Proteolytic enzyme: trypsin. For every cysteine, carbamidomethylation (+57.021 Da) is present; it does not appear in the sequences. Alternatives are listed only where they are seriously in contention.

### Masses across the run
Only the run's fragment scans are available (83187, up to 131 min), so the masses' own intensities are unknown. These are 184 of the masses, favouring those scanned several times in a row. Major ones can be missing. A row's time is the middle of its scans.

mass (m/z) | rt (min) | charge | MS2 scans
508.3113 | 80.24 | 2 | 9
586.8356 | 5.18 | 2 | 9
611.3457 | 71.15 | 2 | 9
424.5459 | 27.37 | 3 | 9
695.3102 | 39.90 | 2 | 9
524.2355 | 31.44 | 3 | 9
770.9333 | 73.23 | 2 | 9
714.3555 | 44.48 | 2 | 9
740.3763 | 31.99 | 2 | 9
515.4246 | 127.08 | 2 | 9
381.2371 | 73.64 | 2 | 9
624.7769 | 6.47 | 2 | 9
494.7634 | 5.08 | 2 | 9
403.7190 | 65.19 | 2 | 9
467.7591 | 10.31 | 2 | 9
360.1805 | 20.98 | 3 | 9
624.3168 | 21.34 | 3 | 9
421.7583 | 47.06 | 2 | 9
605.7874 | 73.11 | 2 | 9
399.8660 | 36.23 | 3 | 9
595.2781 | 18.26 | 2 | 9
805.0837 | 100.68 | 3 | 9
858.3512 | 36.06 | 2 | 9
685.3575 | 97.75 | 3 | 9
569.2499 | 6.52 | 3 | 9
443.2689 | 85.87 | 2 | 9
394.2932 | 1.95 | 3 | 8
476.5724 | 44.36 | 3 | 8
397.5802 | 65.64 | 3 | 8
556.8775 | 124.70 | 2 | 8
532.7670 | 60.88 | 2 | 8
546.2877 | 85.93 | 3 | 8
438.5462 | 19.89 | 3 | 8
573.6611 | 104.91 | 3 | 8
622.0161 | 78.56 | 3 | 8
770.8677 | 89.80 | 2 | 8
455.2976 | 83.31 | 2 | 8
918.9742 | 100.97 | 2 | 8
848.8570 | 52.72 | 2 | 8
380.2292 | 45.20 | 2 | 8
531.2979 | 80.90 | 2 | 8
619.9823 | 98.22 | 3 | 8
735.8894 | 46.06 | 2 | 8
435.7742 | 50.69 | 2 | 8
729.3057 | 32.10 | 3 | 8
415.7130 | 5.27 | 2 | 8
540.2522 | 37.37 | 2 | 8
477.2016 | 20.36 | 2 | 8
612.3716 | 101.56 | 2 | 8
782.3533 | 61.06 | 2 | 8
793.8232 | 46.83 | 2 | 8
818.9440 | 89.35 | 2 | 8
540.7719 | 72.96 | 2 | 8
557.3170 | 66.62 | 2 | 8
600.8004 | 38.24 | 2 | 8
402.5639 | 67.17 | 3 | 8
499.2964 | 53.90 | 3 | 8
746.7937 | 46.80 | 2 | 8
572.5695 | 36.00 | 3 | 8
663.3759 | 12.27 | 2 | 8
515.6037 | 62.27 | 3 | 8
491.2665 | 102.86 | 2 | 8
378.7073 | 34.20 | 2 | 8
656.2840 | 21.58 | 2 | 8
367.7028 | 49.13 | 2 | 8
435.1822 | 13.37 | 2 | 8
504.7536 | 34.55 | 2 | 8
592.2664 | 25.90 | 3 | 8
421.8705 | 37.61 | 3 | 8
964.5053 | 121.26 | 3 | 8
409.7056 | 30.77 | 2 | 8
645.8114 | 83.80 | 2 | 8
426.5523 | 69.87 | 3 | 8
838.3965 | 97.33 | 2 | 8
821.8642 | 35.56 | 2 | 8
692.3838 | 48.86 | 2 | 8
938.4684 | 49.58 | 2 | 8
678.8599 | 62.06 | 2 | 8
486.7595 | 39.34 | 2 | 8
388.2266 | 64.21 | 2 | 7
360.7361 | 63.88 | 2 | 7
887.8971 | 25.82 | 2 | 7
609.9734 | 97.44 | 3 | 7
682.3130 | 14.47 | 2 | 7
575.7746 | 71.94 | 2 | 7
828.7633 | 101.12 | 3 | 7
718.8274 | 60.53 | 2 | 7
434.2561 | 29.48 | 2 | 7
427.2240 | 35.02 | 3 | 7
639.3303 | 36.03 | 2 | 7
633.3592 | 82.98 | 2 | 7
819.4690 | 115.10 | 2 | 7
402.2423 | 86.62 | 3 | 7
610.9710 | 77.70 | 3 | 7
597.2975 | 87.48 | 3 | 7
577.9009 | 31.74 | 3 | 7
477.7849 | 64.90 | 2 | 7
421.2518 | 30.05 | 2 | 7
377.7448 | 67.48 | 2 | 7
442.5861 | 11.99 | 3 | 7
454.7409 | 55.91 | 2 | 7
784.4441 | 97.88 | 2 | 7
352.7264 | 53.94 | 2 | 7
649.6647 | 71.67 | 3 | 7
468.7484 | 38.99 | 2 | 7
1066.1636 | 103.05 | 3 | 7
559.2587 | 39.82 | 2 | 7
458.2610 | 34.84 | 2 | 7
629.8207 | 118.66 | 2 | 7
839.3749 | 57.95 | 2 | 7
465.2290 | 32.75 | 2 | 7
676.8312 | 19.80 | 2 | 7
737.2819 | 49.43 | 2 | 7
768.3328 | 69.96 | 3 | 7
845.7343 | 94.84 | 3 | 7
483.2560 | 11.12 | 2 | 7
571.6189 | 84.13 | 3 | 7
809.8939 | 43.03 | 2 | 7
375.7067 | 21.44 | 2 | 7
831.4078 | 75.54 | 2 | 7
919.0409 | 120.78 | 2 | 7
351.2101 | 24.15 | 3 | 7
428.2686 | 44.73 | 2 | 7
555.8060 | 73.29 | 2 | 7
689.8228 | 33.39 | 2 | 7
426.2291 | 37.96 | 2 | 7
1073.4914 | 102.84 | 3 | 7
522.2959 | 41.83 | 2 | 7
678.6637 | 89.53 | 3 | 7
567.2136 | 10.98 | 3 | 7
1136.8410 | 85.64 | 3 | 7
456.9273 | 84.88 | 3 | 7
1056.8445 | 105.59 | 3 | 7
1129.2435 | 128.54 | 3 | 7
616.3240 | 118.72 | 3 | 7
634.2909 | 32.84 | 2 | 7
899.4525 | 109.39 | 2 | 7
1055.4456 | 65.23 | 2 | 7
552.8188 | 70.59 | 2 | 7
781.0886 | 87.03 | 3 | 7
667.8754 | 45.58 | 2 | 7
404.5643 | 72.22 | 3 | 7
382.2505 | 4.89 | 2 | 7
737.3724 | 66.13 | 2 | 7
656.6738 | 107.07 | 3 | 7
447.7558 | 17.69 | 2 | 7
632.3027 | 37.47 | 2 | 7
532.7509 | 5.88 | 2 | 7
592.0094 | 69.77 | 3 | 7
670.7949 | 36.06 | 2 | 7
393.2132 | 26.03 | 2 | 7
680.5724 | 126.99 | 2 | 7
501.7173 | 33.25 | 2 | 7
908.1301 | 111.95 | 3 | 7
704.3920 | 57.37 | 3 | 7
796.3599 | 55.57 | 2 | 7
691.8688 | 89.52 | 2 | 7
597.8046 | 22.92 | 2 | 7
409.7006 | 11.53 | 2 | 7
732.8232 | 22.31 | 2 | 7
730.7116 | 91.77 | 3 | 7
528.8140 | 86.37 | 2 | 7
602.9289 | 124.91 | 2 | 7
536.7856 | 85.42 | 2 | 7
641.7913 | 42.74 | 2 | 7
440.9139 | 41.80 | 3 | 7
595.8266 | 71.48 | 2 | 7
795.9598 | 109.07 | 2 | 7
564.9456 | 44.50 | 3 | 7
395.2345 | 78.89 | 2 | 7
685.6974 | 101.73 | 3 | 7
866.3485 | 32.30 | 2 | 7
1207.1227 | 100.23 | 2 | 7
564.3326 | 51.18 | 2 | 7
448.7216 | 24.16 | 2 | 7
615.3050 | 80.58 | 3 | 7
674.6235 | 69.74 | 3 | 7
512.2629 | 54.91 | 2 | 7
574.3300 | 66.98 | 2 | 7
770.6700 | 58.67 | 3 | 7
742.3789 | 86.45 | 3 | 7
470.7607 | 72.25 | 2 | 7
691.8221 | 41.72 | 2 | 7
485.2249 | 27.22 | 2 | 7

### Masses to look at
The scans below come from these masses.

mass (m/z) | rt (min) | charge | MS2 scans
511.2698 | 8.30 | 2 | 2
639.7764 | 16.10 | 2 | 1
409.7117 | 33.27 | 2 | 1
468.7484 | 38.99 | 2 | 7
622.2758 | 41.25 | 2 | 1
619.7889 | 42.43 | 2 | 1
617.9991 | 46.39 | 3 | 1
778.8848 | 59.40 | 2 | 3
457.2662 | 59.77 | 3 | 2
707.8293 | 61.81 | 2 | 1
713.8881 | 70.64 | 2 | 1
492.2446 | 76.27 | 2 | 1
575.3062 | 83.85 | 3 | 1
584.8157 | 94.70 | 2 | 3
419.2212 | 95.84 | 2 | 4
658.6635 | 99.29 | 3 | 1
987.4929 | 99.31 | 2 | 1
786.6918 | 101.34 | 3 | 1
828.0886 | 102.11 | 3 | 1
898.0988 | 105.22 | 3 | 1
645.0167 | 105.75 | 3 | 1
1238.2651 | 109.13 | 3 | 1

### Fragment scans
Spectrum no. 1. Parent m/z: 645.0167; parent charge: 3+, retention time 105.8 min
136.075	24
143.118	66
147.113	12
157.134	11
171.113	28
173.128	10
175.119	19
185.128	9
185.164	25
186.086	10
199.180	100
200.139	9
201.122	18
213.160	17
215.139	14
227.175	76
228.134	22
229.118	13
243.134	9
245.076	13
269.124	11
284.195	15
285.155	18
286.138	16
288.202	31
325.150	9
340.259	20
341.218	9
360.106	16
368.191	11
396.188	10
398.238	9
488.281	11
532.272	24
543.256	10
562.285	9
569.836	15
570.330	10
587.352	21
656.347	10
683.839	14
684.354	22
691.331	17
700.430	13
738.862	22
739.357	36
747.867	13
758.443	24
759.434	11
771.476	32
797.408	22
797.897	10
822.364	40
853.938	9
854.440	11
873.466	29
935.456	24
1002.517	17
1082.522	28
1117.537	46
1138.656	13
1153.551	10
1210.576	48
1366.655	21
Identified fragments: 147.113 y1, 199.180 a2, 227.175 b2, 228.134 int. VGA, 285.155 int. VQG, 340.259 b3, 341.218 int. LVQ, 360.106 int. EDD, 398.238 int. LVQG, 562.285 y5, 683.839 y13²⁺, 691.331 y6, 738.862 y14-H2O²⁺, 739.357 y14-NH3²⁺, 747.867 y14²⁺, 797.408 y15²⁺, 822.364 y7, 853.938 y16²⁺, 854.440 y16²⁺ iso1, 935.456 y8, 1082.522 y9, 1153.551 y10, 1210.576 y11, 1366.655 y13
Potential peptides:
* LILVQGVGAFIMEDDKGK (90%)

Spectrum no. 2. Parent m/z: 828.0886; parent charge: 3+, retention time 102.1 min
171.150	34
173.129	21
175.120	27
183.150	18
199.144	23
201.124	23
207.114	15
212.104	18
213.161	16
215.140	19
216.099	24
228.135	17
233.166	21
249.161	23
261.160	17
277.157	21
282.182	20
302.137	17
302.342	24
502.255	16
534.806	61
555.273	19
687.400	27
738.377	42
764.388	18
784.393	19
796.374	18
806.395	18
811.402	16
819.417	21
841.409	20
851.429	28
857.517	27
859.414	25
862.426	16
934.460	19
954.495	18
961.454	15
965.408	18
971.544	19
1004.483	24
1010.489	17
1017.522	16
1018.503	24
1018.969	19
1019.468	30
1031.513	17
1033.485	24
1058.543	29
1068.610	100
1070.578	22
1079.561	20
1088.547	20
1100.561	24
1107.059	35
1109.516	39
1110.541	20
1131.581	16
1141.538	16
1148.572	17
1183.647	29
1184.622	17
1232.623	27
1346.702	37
Identified fragments: 171.150 a2, 173.129 y3²⁺, 199.144 b2, 282.182 b3-H2O, 302.137 int. VSD, 534.806 y10²⁺, 687.400 y6, 784.393 b8-H2O, 841.409 b9-H2O, 857.517 y8, 859.414 b9, 971.544 y9, 1004.483 b10-H2O, 1033.485 y19-NH3²⁺, 1068.610 y10, 1183.647 y11, 1346.702 y12
Potential peptides:
* VVTVSDSNGYIYDPNGINVEVVK as its M+1 isotope (90%)

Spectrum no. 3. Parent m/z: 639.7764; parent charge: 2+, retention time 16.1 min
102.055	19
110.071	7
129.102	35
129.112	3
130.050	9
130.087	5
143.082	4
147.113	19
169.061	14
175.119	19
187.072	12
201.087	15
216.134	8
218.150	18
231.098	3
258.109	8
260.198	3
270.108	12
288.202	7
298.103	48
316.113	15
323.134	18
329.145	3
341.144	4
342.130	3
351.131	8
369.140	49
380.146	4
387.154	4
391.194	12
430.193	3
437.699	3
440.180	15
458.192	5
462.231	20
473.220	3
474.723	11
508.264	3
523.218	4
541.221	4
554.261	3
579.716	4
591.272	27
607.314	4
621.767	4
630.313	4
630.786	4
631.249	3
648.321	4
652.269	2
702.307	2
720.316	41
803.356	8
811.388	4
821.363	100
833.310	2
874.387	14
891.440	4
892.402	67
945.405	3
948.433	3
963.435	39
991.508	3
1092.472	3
Identified fragments: 102.055 a1, 129.112 Imm-R, 143.082 int. AA, 169.061 b2-H2O, 175.119 y1, 187.072 b2, 201.087 int. EA, 231.098 int. TE, 258.109 int. GEA, 298.103 b3-H2O, 316.113 b3, 329.145 int. GEAA, 369.140 b4-H2O, 387.154 b4, 391.194 y3, 430.193 a5, 437.699 y8-H2O²⁺, 440.180 b5-H2O, 458.192 b5, 462.231 y4, 473.220 y9-H2O²⁺, 541.221 b6-H2O, 591.272 y5, 702.307 y6-H2O, 720.316 y6, 803.356 y7-H2O, 821.363 y7, 874.387 y8-H2O, 892.402 y8, 963.435 y9, 1092.472 y10
Potential peptides:
* EGEAATEEASER (99%)

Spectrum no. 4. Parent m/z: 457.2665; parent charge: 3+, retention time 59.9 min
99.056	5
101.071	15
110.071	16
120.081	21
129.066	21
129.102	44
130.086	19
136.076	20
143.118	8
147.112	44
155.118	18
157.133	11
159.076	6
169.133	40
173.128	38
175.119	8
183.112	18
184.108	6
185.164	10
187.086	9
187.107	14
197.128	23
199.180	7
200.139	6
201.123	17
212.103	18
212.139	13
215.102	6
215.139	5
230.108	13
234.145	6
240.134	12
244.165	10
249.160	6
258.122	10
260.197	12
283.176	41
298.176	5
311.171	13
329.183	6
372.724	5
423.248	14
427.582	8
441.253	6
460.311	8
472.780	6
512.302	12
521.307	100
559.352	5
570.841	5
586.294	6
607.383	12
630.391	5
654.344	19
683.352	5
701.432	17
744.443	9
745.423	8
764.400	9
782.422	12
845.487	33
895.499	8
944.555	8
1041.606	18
Identified fragments: 101.071 a2, 110.071 Imm-H, 120.081 Imm-F, 129.066 b2, 129.102 y1-H2O, 130.086 y1-NH3, 147.112 y1, 159.076 int. GT, 169.133 int. VP-CO, 173.128 int. TV-CO, 183.112 int. TV-H2O, 197.128 int. VP, 201.123 int. TV, 212.103 b3-H2O, 260.197 y2, 298.176 int. TVP, 311.171 b4-H2O, 329.183 b4, 372.724 y6²⁺, 423.248 y7²⁺, 460.311 y4, 472.780 y8²⁺, 512.302 y9-H2O²⁺, 521.307 y9²⁺, 570.841 y10²⁺, 607.383 y5, 683.352 int. PVTHFT, 744.443 y6, 845.487 y7, 944.555 y8, 1041.606 y9
Potential peptides:
* AGTVPVTHFTVIK (99%)

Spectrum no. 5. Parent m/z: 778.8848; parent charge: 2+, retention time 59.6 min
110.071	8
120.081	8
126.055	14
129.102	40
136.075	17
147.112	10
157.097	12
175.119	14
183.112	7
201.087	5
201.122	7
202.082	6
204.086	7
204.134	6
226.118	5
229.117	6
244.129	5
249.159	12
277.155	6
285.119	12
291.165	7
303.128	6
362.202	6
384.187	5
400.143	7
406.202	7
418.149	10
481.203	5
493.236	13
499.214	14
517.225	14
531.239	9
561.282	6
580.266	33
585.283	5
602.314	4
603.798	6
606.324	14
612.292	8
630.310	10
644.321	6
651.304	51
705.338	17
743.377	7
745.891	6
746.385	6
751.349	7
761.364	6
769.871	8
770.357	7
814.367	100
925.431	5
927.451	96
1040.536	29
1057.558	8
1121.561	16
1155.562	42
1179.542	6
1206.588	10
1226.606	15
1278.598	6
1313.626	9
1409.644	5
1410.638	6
Identified fragments: 129.102 a2, 136.075 Imm-Y, 157.097 b2, 175.119 y1, 201.122 int. DI-CO, 226.118 b3-H2O, 229.117 int. DI, 244.129 b3, 249.159 int. LY-CO, 277.155 int. LY, 303.128 int. GSSA, 384.187 b5-H2O, 406.202 y4, 493.236 y5, 499.214 b6-H2O, 517.225 b6, 580.266 y6, 602.314 a7, 612.292 b7-H2O, 630.310 b7, 651.304 y7, 769.871 prec-H2O²⁺, 814.367 y8, 927.451 y9, 1040.536 y10, 1155.562 y11, 1226.606 y12, 1313.626 y13
Potential peptides:
* VGSSADILYASSGSSR (99%)

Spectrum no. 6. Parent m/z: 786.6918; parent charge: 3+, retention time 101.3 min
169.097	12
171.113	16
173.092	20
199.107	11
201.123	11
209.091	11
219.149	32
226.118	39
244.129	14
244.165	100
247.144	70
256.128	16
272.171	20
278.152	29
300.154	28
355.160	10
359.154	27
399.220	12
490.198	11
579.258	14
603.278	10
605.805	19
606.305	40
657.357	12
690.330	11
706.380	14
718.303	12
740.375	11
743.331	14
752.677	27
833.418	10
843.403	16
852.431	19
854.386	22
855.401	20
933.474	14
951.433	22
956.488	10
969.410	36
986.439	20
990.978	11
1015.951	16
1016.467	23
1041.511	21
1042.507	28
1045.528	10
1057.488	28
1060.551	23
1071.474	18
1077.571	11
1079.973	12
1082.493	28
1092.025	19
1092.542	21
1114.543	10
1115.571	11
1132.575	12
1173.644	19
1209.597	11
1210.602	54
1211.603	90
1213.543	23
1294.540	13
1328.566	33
Identified fragments: 171.113 a2, 199.107 b2, 740.375 y6, 743.331 b13-NH3²⁺, 752.677 y19³⁺, 855.401 y7, 951.433 y16²⁺, 969.410 y8-NH3, 986.439 y8, 1015.951 y17²⁺, 1057.488 y9, 1071.474 y18-NH3²⁺, 1079.973 y18²⁺
Potential peptides:
* TPQEAQEEMQKAMDEYLSTK as its M+1 isotope (90%)

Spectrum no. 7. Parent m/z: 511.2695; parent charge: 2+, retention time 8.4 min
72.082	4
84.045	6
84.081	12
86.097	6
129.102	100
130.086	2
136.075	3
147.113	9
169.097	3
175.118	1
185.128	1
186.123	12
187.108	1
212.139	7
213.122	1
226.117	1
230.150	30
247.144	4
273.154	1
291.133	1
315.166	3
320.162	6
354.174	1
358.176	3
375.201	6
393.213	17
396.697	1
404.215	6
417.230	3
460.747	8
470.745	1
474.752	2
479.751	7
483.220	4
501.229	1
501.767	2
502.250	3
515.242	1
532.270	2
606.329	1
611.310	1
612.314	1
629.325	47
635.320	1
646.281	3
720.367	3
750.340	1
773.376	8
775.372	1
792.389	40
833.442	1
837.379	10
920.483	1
Identified fragments: 84.045 Imm-E-H2O, 84.081 Imm-K-NH3, 129.102 y1-H2O, 130.086 y1-NH3, 136.075 Imm-Y, 147.113 y1, 212.139 b2-H2O, 213.122 b2-NH3, 226.117 int. PQ, 230.150 b2, 315.166 y6²⁺, 375.201 b3-H2O, 393.213 b3, 396.697 y7²⁺, 404.215 y4, 460.747 y8²⁺, 483.220 int. PQGAE, 515.242 y5-NH3, 532.270 y5, 611.310 y6-H2O, 629.325 y6, 792.389 y7, 920.483 y8
Potential peptides:
* TKYPQGAEK (99%)

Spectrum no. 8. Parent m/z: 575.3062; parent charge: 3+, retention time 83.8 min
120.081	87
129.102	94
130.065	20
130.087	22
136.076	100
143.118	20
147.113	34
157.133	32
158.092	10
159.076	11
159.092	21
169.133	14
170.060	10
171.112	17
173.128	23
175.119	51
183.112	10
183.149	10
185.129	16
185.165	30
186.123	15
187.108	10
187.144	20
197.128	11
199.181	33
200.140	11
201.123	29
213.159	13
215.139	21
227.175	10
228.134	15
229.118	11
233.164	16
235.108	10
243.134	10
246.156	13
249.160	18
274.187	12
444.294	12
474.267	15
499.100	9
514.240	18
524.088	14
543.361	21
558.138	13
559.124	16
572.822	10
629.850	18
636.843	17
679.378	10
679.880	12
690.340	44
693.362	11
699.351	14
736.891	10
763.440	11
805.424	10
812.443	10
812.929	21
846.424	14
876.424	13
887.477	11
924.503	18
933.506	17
Identified fragments: 120.081 Imm-F, 158.092 y1-NH3, 175.119 y1, 186.123 b2, 246.156 y2, 474.267 y4, 690.340 y6, 805.424 b7, 846.424 y8
Potential peptides:
* GKVMFEIAGVSEEVAR as its M+2 isotope (85%)
* other (15%)

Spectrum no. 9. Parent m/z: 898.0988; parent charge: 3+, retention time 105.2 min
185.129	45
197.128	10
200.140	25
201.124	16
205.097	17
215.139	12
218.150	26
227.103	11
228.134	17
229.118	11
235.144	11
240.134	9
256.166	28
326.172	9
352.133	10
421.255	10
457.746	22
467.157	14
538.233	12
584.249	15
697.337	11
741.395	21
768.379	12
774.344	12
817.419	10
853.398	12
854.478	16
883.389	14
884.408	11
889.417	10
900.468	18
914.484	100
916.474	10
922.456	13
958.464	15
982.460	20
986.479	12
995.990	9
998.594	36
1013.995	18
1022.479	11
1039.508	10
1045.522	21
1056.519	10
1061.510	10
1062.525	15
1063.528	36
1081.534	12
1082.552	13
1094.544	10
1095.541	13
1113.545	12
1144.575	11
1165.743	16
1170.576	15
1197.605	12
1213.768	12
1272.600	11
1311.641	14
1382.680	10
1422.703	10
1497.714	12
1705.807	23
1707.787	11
Identified fragments: 200.140 y2-H2O, 201.124 y2-NH3, 205.097 b2, 218.150 y2, 326.172 int. PEV, 352.133 b3, 421.255 int. VLAH, 457.746 y8²⁺, 467.157 b4, 697.337 int. PEVEEI, 774.344 b14²⁺, 853.398 y15²⁺, 914.484 y8, 986.479 b9, 1013.995 y18²⁺, 1045.522 y9, 1063.528 y19²⁺, 1170.576 y21²⁺, 1272.600 y23²⁺, 1705.807 y15
Potential peptides:
* FGM[+15.9949]DVVLAHPEGYDVMPEVEEIAK as its M+1 isotope (99%)

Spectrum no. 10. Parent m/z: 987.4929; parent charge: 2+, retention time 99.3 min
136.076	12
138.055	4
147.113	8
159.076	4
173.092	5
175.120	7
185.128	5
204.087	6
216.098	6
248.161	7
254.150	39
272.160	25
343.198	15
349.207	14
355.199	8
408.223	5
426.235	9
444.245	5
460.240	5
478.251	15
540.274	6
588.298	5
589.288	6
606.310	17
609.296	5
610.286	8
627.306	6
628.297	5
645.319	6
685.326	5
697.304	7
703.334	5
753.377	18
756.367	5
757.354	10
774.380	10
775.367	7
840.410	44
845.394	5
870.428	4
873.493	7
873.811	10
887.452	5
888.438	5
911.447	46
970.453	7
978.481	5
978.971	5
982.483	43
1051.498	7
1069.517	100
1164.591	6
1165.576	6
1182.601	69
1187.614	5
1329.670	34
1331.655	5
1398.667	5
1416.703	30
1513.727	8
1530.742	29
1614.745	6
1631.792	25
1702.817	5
Identified fragments: 147.113 y1, 159.076 b2, 173.092 int. AT, 185.128 int. LA, 216.098 int. TN, 248.161 y2, 254.150 b3-H2O, 272.160 b3, 343.198 b4, 349.207 y3, 426.235 b5-H2O, 444.245 b5, 460.240 y4-H2O, 478.251 y4, 540.274 b6-H2O, 588.298 y5-H2O, 589.288 y5-NH3, 606.310 y5, 627.306 b7-H2O, 628.297 b7-NH3, 645.319 b7, 753.377 y6, 757.354 y14-NH3²⁺, 774.380 b8-H2O, 775.367 b8-NH3, 840.410 y7, 888.438 b9-NH3, 911.447 y8, 978.481 prec-H2O²⁺, 982.483 y9, 1051.498 y10-H2O, 1069.517 y10, 1164.591 y11-H2O, 1165.576 y11-NH3, 1182.601 y11, 1329.670 y12, 1416.703 y13, 1513.727 y14-NH3, 1530.742 y14, 1631.792 y15, 1702.817 y16
Potential peptides:
* ASLATNSFLSAASFQETTK (99%)

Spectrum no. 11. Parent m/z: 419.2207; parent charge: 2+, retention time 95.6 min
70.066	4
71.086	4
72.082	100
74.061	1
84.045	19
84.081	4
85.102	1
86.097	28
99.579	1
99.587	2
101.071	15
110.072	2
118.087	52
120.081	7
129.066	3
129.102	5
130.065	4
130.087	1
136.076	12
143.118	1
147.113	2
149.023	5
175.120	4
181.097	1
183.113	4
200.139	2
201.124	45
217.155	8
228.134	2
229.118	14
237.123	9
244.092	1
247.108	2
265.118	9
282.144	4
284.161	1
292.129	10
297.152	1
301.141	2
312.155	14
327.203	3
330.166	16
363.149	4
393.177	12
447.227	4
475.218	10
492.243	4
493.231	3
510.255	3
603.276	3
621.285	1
Identified fragments: 72.082 Imm-V, 74.061 Imm-T, 84.045 Imm-Q-NH3, 86.097 Imm-L/I, 101.071 Imm-Q, 118.087 y1, 136.076 Imm-Y, 200.139 int. QV-CO, 201.124 a2, 217.155 y2, 228.134 int. QV, 229.118 b2, 237.123 int. TY-CO, 247.108 int. TY-H2O, 265.118 int. TY, 292.129 int. YQ, 312.155 b3-H2O, 327.203 y3-H2O, 330.166 b3, 393.177 int. TYQ, 475.218 b4-H2O, 492.243 int. TYQV, 493.231 b4, 603.276 b5-H2O, 621.285 b5
Potential peptides:
* DLTYQVV (95%)

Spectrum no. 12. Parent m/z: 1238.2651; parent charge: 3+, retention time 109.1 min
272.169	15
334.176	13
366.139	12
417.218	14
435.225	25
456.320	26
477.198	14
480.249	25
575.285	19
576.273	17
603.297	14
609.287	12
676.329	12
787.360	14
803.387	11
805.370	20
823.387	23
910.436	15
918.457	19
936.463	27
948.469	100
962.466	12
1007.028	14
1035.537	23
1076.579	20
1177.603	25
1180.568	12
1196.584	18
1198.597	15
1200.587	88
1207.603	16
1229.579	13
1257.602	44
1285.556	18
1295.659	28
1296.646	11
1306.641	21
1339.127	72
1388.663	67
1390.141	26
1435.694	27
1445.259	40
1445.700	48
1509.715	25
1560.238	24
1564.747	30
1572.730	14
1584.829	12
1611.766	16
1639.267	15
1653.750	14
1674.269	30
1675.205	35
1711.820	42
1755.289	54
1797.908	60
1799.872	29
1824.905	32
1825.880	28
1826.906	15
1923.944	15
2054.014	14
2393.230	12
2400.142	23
Identified fragments: 334.176 b3, 417.218 b4-H2O, 435.225 b4, 477.198 int. PSYE, 480.249 y4, 575.285 b6-H2O, 609.287 y5, 676.329 b7-H2O, 805.370 b8-H2O, 823.387 b8, 918.457 b9-H2O, 936.463 b9, 948.469 y8, 962.466 y16²⁺, 1035.537 b10, 1076.579 y9, 1177.603 y10, 1180.568 b11-H2O, 1198.597 b11, 1200.587 y20²⁺, 1257.602 y21²⁺, 1306.641 y11, 1339.127 y22²⁺, 1388.663 y23²⁺, 1435.694 y12, 1509.715 y25²⁺, 1560.238 y26²⁺, 1564.747 y13, 1639.267 y28²⁺, 1711.820 y14, 1824.905 y15, 1923.944 y16, 2400.142 y20
Potential peptides:
* YGITGTTEIVYNPSYEVLFEEETKPELEGFEK as its M+1 isotope (99%)

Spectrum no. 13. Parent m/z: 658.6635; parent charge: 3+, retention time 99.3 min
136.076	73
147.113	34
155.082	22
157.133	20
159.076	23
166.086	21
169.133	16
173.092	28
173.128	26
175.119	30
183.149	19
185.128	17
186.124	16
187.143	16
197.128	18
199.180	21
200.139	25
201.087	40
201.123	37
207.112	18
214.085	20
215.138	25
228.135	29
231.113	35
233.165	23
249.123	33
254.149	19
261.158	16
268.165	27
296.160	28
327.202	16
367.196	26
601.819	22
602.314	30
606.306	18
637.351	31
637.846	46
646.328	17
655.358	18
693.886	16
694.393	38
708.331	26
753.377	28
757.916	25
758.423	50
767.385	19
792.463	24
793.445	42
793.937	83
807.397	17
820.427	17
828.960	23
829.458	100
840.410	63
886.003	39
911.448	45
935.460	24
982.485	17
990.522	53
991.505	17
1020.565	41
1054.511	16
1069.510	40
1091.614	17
The same neutral mass as scan 10, at another charge and at about the same time. Shared peaks include that scan's b2, y1, y5, y6, y7, y8, y9 and y10.
Identified fragments: 147.113 y1, 159.076 b2, 231.113 y4-NH3²⁺, 254.149 b3-H2O, 606.306 y5, 753.377 y6, 807.397 y15-H2O²⁺, 840.410 y7, 911.448 y8, 982.485 y9, 1069.510 y10
Potential peptides:
* ASLATNSFLSAASFQETTK (90%)

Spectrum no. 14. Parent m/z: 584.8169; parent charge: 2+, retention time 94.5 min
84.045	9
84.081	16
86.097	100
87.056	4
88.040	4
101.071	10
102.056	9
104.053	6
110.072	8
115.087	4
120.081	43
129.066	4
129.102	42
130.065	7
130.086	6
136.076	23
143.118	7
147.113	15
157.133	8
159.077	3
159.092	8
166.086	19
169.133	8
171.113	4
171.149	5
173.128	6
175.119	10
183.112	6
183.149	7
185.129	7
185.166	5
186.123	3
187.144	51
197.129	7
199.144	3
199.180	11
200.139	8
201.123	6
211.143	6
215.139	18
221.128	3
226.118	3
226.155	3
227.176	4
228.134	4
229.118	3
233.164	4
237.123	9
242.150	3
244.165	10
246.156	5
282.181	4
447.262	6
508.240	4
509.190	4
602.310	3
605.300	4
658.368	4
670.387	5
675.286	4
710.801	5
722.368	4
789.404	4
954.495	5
Identified fragments: 84.081 Imm-K-NH3, 86.097 Imm-L/I, 88.040 Imm-D, 120.081 Imm-F, 136.076 Imm-Y, 157.133 int. LA-CO, 166.086 y1, 183.149 int. PL-CO, 185.129 int. LA, 187.144 a2, 197.129 b2-H2O, 211.143 int. PL, 215.139 b2, 237.123 y2, 282.181 int. PLA, 447.262 y4, 508.240 int. TDKY, 722.368 b6, 954.495 y8
Potential peptides:
* TLTDKYPLAF (90%)

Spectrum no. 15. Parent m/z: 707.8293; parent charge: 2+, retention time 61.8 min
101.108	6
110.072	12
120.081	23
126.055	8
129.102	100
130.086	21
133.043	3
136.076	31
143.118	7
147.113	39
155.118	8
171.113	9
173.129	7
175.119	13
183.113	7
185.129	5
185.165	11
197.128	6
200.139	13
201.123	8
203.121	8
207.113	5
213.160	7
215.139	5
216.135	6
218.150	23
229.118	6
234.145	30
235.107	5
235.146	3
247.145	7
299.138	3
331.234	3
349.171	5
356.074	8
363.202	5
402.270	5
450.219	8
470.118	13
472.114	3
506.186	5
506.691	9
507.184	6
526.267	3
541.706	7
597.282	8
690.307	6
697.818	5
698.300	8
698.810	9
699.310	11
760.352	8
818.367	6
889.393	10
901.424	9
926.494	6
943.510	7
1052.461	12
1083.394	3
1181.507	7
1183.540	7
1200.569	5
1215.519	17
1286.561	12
Identified fragments: 101.108 a1, 120.081 Imm-F, 129.102 y1-H2O, 130.086 y1-NH3, 136.076 Imm-Y, 147.113 y1, 183.113 b2-NH3, 200.139 b2, 207.113 int. AY-CO, 216.135 y2-H2O, 234.145 y2, 235.107 int. AY, 349.171 y3, 363.202 b3, 450.219 y4, 526.267 b4, 597.282 y5, 699.310 prec-NH3²⁺, 760.352 y6, 818.367 b6, 889.393 y7, 1052.461 y8, 1181.507 b9, 1215.519 y9, 1286.561 y10
Potential peptides:
* KAYYEYFTDSK (99%)

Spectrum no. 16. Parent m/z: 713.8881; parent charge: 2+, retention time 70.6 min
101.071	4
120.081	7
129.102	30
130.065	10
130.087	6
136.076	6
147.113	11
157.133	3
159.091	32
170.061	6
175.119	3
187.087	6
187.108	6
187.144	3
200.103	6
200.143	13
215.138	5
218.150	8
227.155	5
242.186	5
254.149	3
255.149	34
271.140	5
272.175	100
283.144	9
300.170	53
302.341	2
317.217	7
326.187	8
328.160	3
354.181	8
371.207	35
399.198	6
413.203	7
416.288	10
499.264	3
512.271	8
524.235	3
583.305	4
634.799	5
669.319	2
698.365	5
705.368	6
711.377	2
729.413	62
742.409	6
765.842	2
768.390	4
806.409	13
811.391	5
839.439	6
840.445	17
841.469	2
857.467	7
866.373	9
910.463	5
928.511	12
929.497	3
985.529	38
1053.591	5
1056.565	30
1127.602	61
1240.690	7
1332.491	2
Identified fragments: 101.071 Imm-Q, 129.102 y1-H2O, 130.087 y1-NH3, 147.113 y1, 159.091 Imm-W, 200.103 int. AQ, 218.150 y2, 271.140 int. AAGA, 272.175 a2, 300.170 b2, 317.217 y3, 328.160 int. AGAQ, 371.207 b3, 413.203 int. PTDV, 416.288 y4, 499.264 b5, 512.271 int. PTDVV, 583.305 int. PTDVVA, 698.365 b7, 705.368 prec-NH3²⁺, 729.413 y7, 840.445 y8-NH3, 857.467 y8, 928.511 y9, 985.529 y10, 1056.565 y11, 1127.602 y12, 1240.690 y13
Potential peptides:
* WLAAGAQPTDVVAK (99%)

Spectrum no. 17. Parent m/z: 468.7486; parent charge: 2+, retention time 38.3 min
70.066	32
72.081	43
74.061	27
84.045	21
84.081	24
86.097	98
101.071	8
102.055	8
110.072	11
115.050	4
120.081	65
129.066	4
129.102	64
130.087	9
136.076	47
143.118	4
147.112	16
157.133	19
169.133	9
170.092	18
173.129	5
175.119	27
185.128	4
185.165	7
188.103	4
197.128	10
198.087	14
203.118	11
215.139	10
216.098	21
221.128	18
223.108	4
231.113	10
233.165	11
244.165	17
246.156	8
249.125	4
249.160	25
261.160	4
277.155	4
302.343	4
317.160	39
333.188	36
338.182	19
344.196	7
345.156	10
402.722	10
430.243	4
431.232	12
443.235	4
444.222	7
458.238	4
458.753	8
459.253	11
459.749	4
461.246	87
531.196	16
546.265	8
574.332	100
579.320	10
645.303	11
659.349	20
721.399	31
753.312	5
Identified fragments: 74.061 Imm-T, 84.045 Imm-Q-NH3, 86.097 Imm-L/I, 101.071 Imm-Q, 115.050 b2, 120.081 Imm-F, 175.119 y1, 188.103 a3, 198.087 b3-H2O, 216.098 b3, 221.128 int. TF-CO, 231.113 int. TF-H2O, 233.165 int. FL-CO, 246.156 y2, 249.125 int. TF, 261.160 int. FL, 333.188 y3, 345.156 b4-H2O, 402.722 y7-H2O²⁺, 431.232 y8-H2O²⁺, 443.235 y4-H2O, 444.222 y4-NH3, 458.238 b5-H2O, 461.246 y4, 574.332 y5, 721.399 y6
Potential peptides:
* GGTFLQSAR (99%)

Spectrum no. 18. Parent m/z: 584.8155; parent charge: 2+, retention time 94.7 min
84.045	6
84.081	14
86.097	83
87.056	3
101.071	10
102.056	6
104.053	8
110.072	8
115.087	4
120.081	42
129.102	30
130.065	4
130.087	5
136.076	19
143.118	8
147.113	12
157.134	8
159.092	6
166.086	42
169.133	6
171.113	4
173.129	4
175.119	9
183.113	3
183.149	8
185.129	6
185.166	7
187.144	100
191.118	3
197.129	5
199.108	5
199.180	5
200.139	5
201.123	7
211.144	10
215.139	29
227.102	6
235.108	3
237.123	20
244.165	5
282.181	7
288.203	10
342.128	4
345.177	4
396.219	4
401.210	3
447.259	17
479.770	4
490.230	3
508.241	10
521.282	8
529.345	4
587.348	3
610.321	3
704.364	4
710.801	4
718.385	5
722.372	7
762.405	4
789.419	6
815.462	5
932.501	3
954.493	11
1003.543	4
Same precursor as scan 14 and at about the same time. Shared peaks include that scan's b2, b6, y1, y2, y4 and y8.
Identified fragments: 84.081 Imm-K-NH3, 86.097 Imm-L/I, 120.081 Imm-F, 136.076 Imm-Y, 157.134 int. LA-CO, 166.086 y1, 183.149 int. PL-CO, 185.129 int. LA, 187.144 a2, 197.129 b2-H2O, 211.144 int. PL, 215.139 b2, 237.123 y2, 282.181 int. PLA, 345.177 int. TDK, 401.210 b7-H2O²⁺, 447.259 y4, 508.241 int. TDKY, 610.321 y5, 704.364 b6-H2O, 722.372 b6, 932.501 b8, 954.493 y8, 1003.543 b9
Potential peptides:
* TLTDKYPLAF (99%)

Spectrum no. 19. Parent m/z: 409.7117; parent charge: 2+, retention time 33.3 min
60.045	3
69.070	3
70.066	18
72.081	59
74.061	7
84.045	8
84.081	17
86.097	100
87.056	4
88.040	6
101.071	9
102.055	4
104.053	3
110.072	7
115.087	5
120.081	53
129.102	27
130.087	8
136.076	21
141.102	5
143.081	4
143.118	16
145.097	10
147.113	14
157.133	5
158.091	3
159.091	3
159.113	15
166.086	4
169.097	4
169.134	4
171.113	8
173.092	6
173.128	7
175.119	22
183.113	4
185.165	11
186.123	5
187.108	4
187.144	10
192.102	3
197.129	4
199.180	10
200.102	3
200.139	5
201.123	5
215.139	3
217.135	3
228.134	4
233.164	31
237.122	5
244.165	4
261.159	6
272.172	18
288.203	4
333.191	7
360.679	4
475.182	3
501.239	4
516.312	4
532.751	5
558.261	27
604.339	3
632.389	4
Identified fragments: -
Potential peptides: not identified

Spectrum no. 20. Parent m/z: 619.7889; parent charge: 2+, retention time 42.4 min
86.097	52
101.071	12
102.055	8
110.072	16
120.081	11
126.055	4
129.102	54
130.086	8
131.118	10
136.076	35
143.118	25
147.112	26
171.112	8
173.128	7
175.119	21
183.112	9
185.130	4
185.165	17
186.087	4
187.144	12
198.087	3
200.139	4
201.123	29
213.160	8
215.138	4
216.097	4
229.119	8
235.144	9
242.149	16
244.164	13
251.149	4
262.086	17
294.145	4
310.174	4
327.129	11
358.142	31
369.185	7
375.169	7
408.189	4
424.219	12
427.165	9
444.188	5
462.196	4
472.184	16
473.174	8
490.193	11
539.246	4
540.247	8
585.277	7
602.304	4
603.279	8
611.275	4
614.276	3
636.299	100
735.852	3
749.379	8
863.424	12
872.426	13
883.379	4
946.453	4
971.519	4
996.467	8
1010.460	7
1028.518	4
Identified fragments: 86.097 Imm-L/I, 129.102 y1-H2O, 130.086 y1-NH3, 136.076 Imm-Y, 147.112 y1, 201.123 a2, 229.119 b2, 262.086 int. M[+15.9949]N, 310.174 y2, 327.129 int. PDN, 358.142 b3-H2O, 375.169 int. LM[+15.9949]N, 424.219 y3, 472.184 b4-H2O, 473.174 b4-NH3, 490.193 b4, 539.246 y4, 603.279 b5, 611.275 prec-NH3²⁺, 636.299 y5, 749.379 y6, 863.424 y7, 1010.460 y8
Potential peptides:
* DLM[+15.9949]NIPDNYK (99%)

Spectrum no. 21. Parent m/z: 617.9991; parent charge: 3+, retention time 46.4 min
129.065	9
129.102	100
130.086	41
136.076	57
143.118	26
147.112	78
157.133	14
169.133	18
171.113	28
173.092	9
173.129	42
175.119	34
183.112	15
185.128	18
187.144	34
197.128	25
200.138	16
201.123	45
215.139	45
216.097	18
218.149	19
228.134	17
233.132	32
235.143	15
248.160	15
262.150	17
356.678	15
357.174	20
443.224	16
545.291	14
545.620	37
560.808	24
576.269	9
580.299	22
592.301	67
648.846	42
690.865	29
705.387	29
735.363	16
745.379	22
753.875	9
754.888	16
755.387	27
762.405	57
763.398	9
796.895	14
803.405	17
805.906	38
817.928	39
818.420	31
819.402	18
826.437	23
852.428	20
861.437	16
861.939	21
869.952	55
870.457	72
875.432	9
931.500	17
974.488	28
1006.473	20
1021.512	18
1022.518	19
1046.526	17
Identified fragments: 129.102 y1-H2O, 130.086 y1-NH3, 147.112 y1, 173.129 a2, 183.112 y3²⁺, 200.138 y2-H2O, 201.123 b2, 218.149 y2, 443.224 b4, 580.299 y15³⁺, 592.301 y10²⁺, 648.846 y11²⁺, 705.387 y12²⁺, 762.405 y13²⁺, 817.928 b14²⁺, 826.437 y14²⁺, 861.437 y15-NH3²⁺, 861.939 y15-NH3²⁺ iso1, 869.952 y15²⁺, 870.457 y15²⁺ iso1, 931.500 y8, 1046.526 y9
Potential peptides:
* LSQNLLHDNQRPAFAK (99%)

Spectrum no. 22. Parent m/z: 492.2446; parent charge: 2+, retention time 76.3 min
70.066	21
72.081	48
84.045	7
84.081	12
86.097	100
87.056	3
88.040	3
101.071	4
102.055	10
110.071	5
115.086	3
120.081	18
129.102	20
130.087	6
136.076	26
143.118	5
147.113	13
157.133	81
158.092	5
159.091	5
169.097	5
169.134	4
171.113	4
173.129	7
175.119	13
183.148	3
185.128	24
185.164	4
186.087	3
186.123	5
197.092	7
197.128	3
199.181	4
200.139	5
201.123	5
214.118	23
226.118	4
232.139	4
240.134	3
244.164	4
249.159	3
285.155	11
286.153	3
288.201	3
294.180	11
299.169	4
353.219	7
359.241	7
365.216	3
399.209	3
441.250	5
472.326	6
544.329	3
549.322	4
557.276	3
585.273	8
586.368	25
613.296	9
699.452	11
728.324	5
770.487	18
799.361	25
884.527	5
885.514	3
Identified fragments: 84.081 Imm-K-NH3, 86.097 Imm-L/I, 88.040 Imm-D, 120.081 Imm-F, 129.102 y1-H2O, 130.087 y1-NH3, 147.113 y1, 157.133 a2, 185.128 b2, 294.180 y2, 441.250 y3, 613.296 y5, 728.324 y6, 799.361 y7
Potential peptides:
* AIADGDFFK (99%)

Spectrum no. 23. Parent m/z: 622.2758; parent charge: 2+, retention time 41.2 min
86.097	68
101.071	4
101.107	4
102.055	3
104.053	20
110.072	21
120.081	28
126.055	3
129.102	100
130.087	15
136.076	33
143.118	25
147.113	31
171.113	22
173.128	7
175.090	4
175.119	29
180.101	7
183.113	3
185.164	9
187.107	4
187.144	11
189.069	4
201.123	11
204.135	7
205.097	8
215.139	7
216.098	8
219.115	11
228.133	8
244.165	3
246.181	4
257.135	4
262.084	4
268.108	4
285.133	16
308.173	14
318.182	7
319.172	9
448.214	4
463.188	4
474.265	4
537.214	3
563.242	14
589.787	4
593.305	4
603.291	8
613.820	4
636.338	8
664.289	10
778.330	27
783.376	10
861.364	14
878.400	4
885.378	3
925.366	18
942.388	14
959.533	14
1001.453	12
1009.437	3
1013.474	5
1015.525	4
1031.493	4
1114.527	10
Identified fragments: 86.097 Imm-L/I, 102.055 Imm-E, 104.053 Imm-M, 120.081 Imm-F, 175.119 y1, 205.097 b2, 318.182 b3, 319.172 y3, 448.214 y4, 463.188 y8²⁺, 563.242 y5, 664.289 y6, 778.330 y7, 861.364 y8-CH4SO, 925.366 y8
Potential peptides:
* FGIM[+15.9949]NTDESGR as its M+1 isotope (99%)

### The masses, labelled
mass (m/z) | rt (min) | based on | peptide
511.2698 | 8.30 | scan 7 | TKYPQGAEK
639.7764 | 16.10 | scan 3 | EGEAATEEASER
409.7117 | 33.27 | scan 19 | unknown
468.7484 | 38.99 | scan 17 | GGTFLQSAR
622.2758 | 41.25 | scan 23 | FGIM[+15.9949]NTDESGR as its M+1 isotope
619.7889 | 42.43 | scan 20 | DLM[+15.9949]NIPDNYK
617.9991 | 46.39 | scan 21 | LSQNLLHDNQRPAFAK
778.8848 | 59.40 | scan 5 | VGSSADILYASSGSSR
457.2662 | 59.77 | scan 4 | AGTVPVTHFTVIK
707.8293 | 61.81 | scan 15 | KAYYEYFTDSK
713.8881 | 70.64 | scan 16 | WLAAGAQPTDVVAK
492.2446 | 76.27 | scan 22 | AIADGDFFK
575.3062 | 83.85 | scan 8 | GKVMFEIAGVSEEVAR as its M+2 isotope
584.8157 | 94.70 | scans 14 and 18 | TLTDKYPLAF
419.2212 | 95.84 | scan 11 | DLTYQVV
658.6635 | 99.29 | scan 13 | ASLATNSFLSAASFQETTK
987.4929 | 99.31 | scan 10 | ASLATNSFLSAASFQETTK
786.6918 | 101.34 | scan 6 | TPQEAQEEMQKAMDEYLSTK as its M+1 isotope
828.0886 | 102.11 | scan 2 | VVTVSDSNGYIYDPNGINVEVVK as its M+1 isotope
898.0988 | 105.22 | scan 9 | FGM[+15.9949]DVVLAHPEGYDVMPEVEEIAK as its M+1 isotope
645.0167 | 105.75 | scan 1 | LILVQGVGAFIMEDDKGK
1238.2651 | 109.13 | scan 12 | YGITGTTEIVYNPSYEVLFEEETKPELEGFEK as its M+1 isotope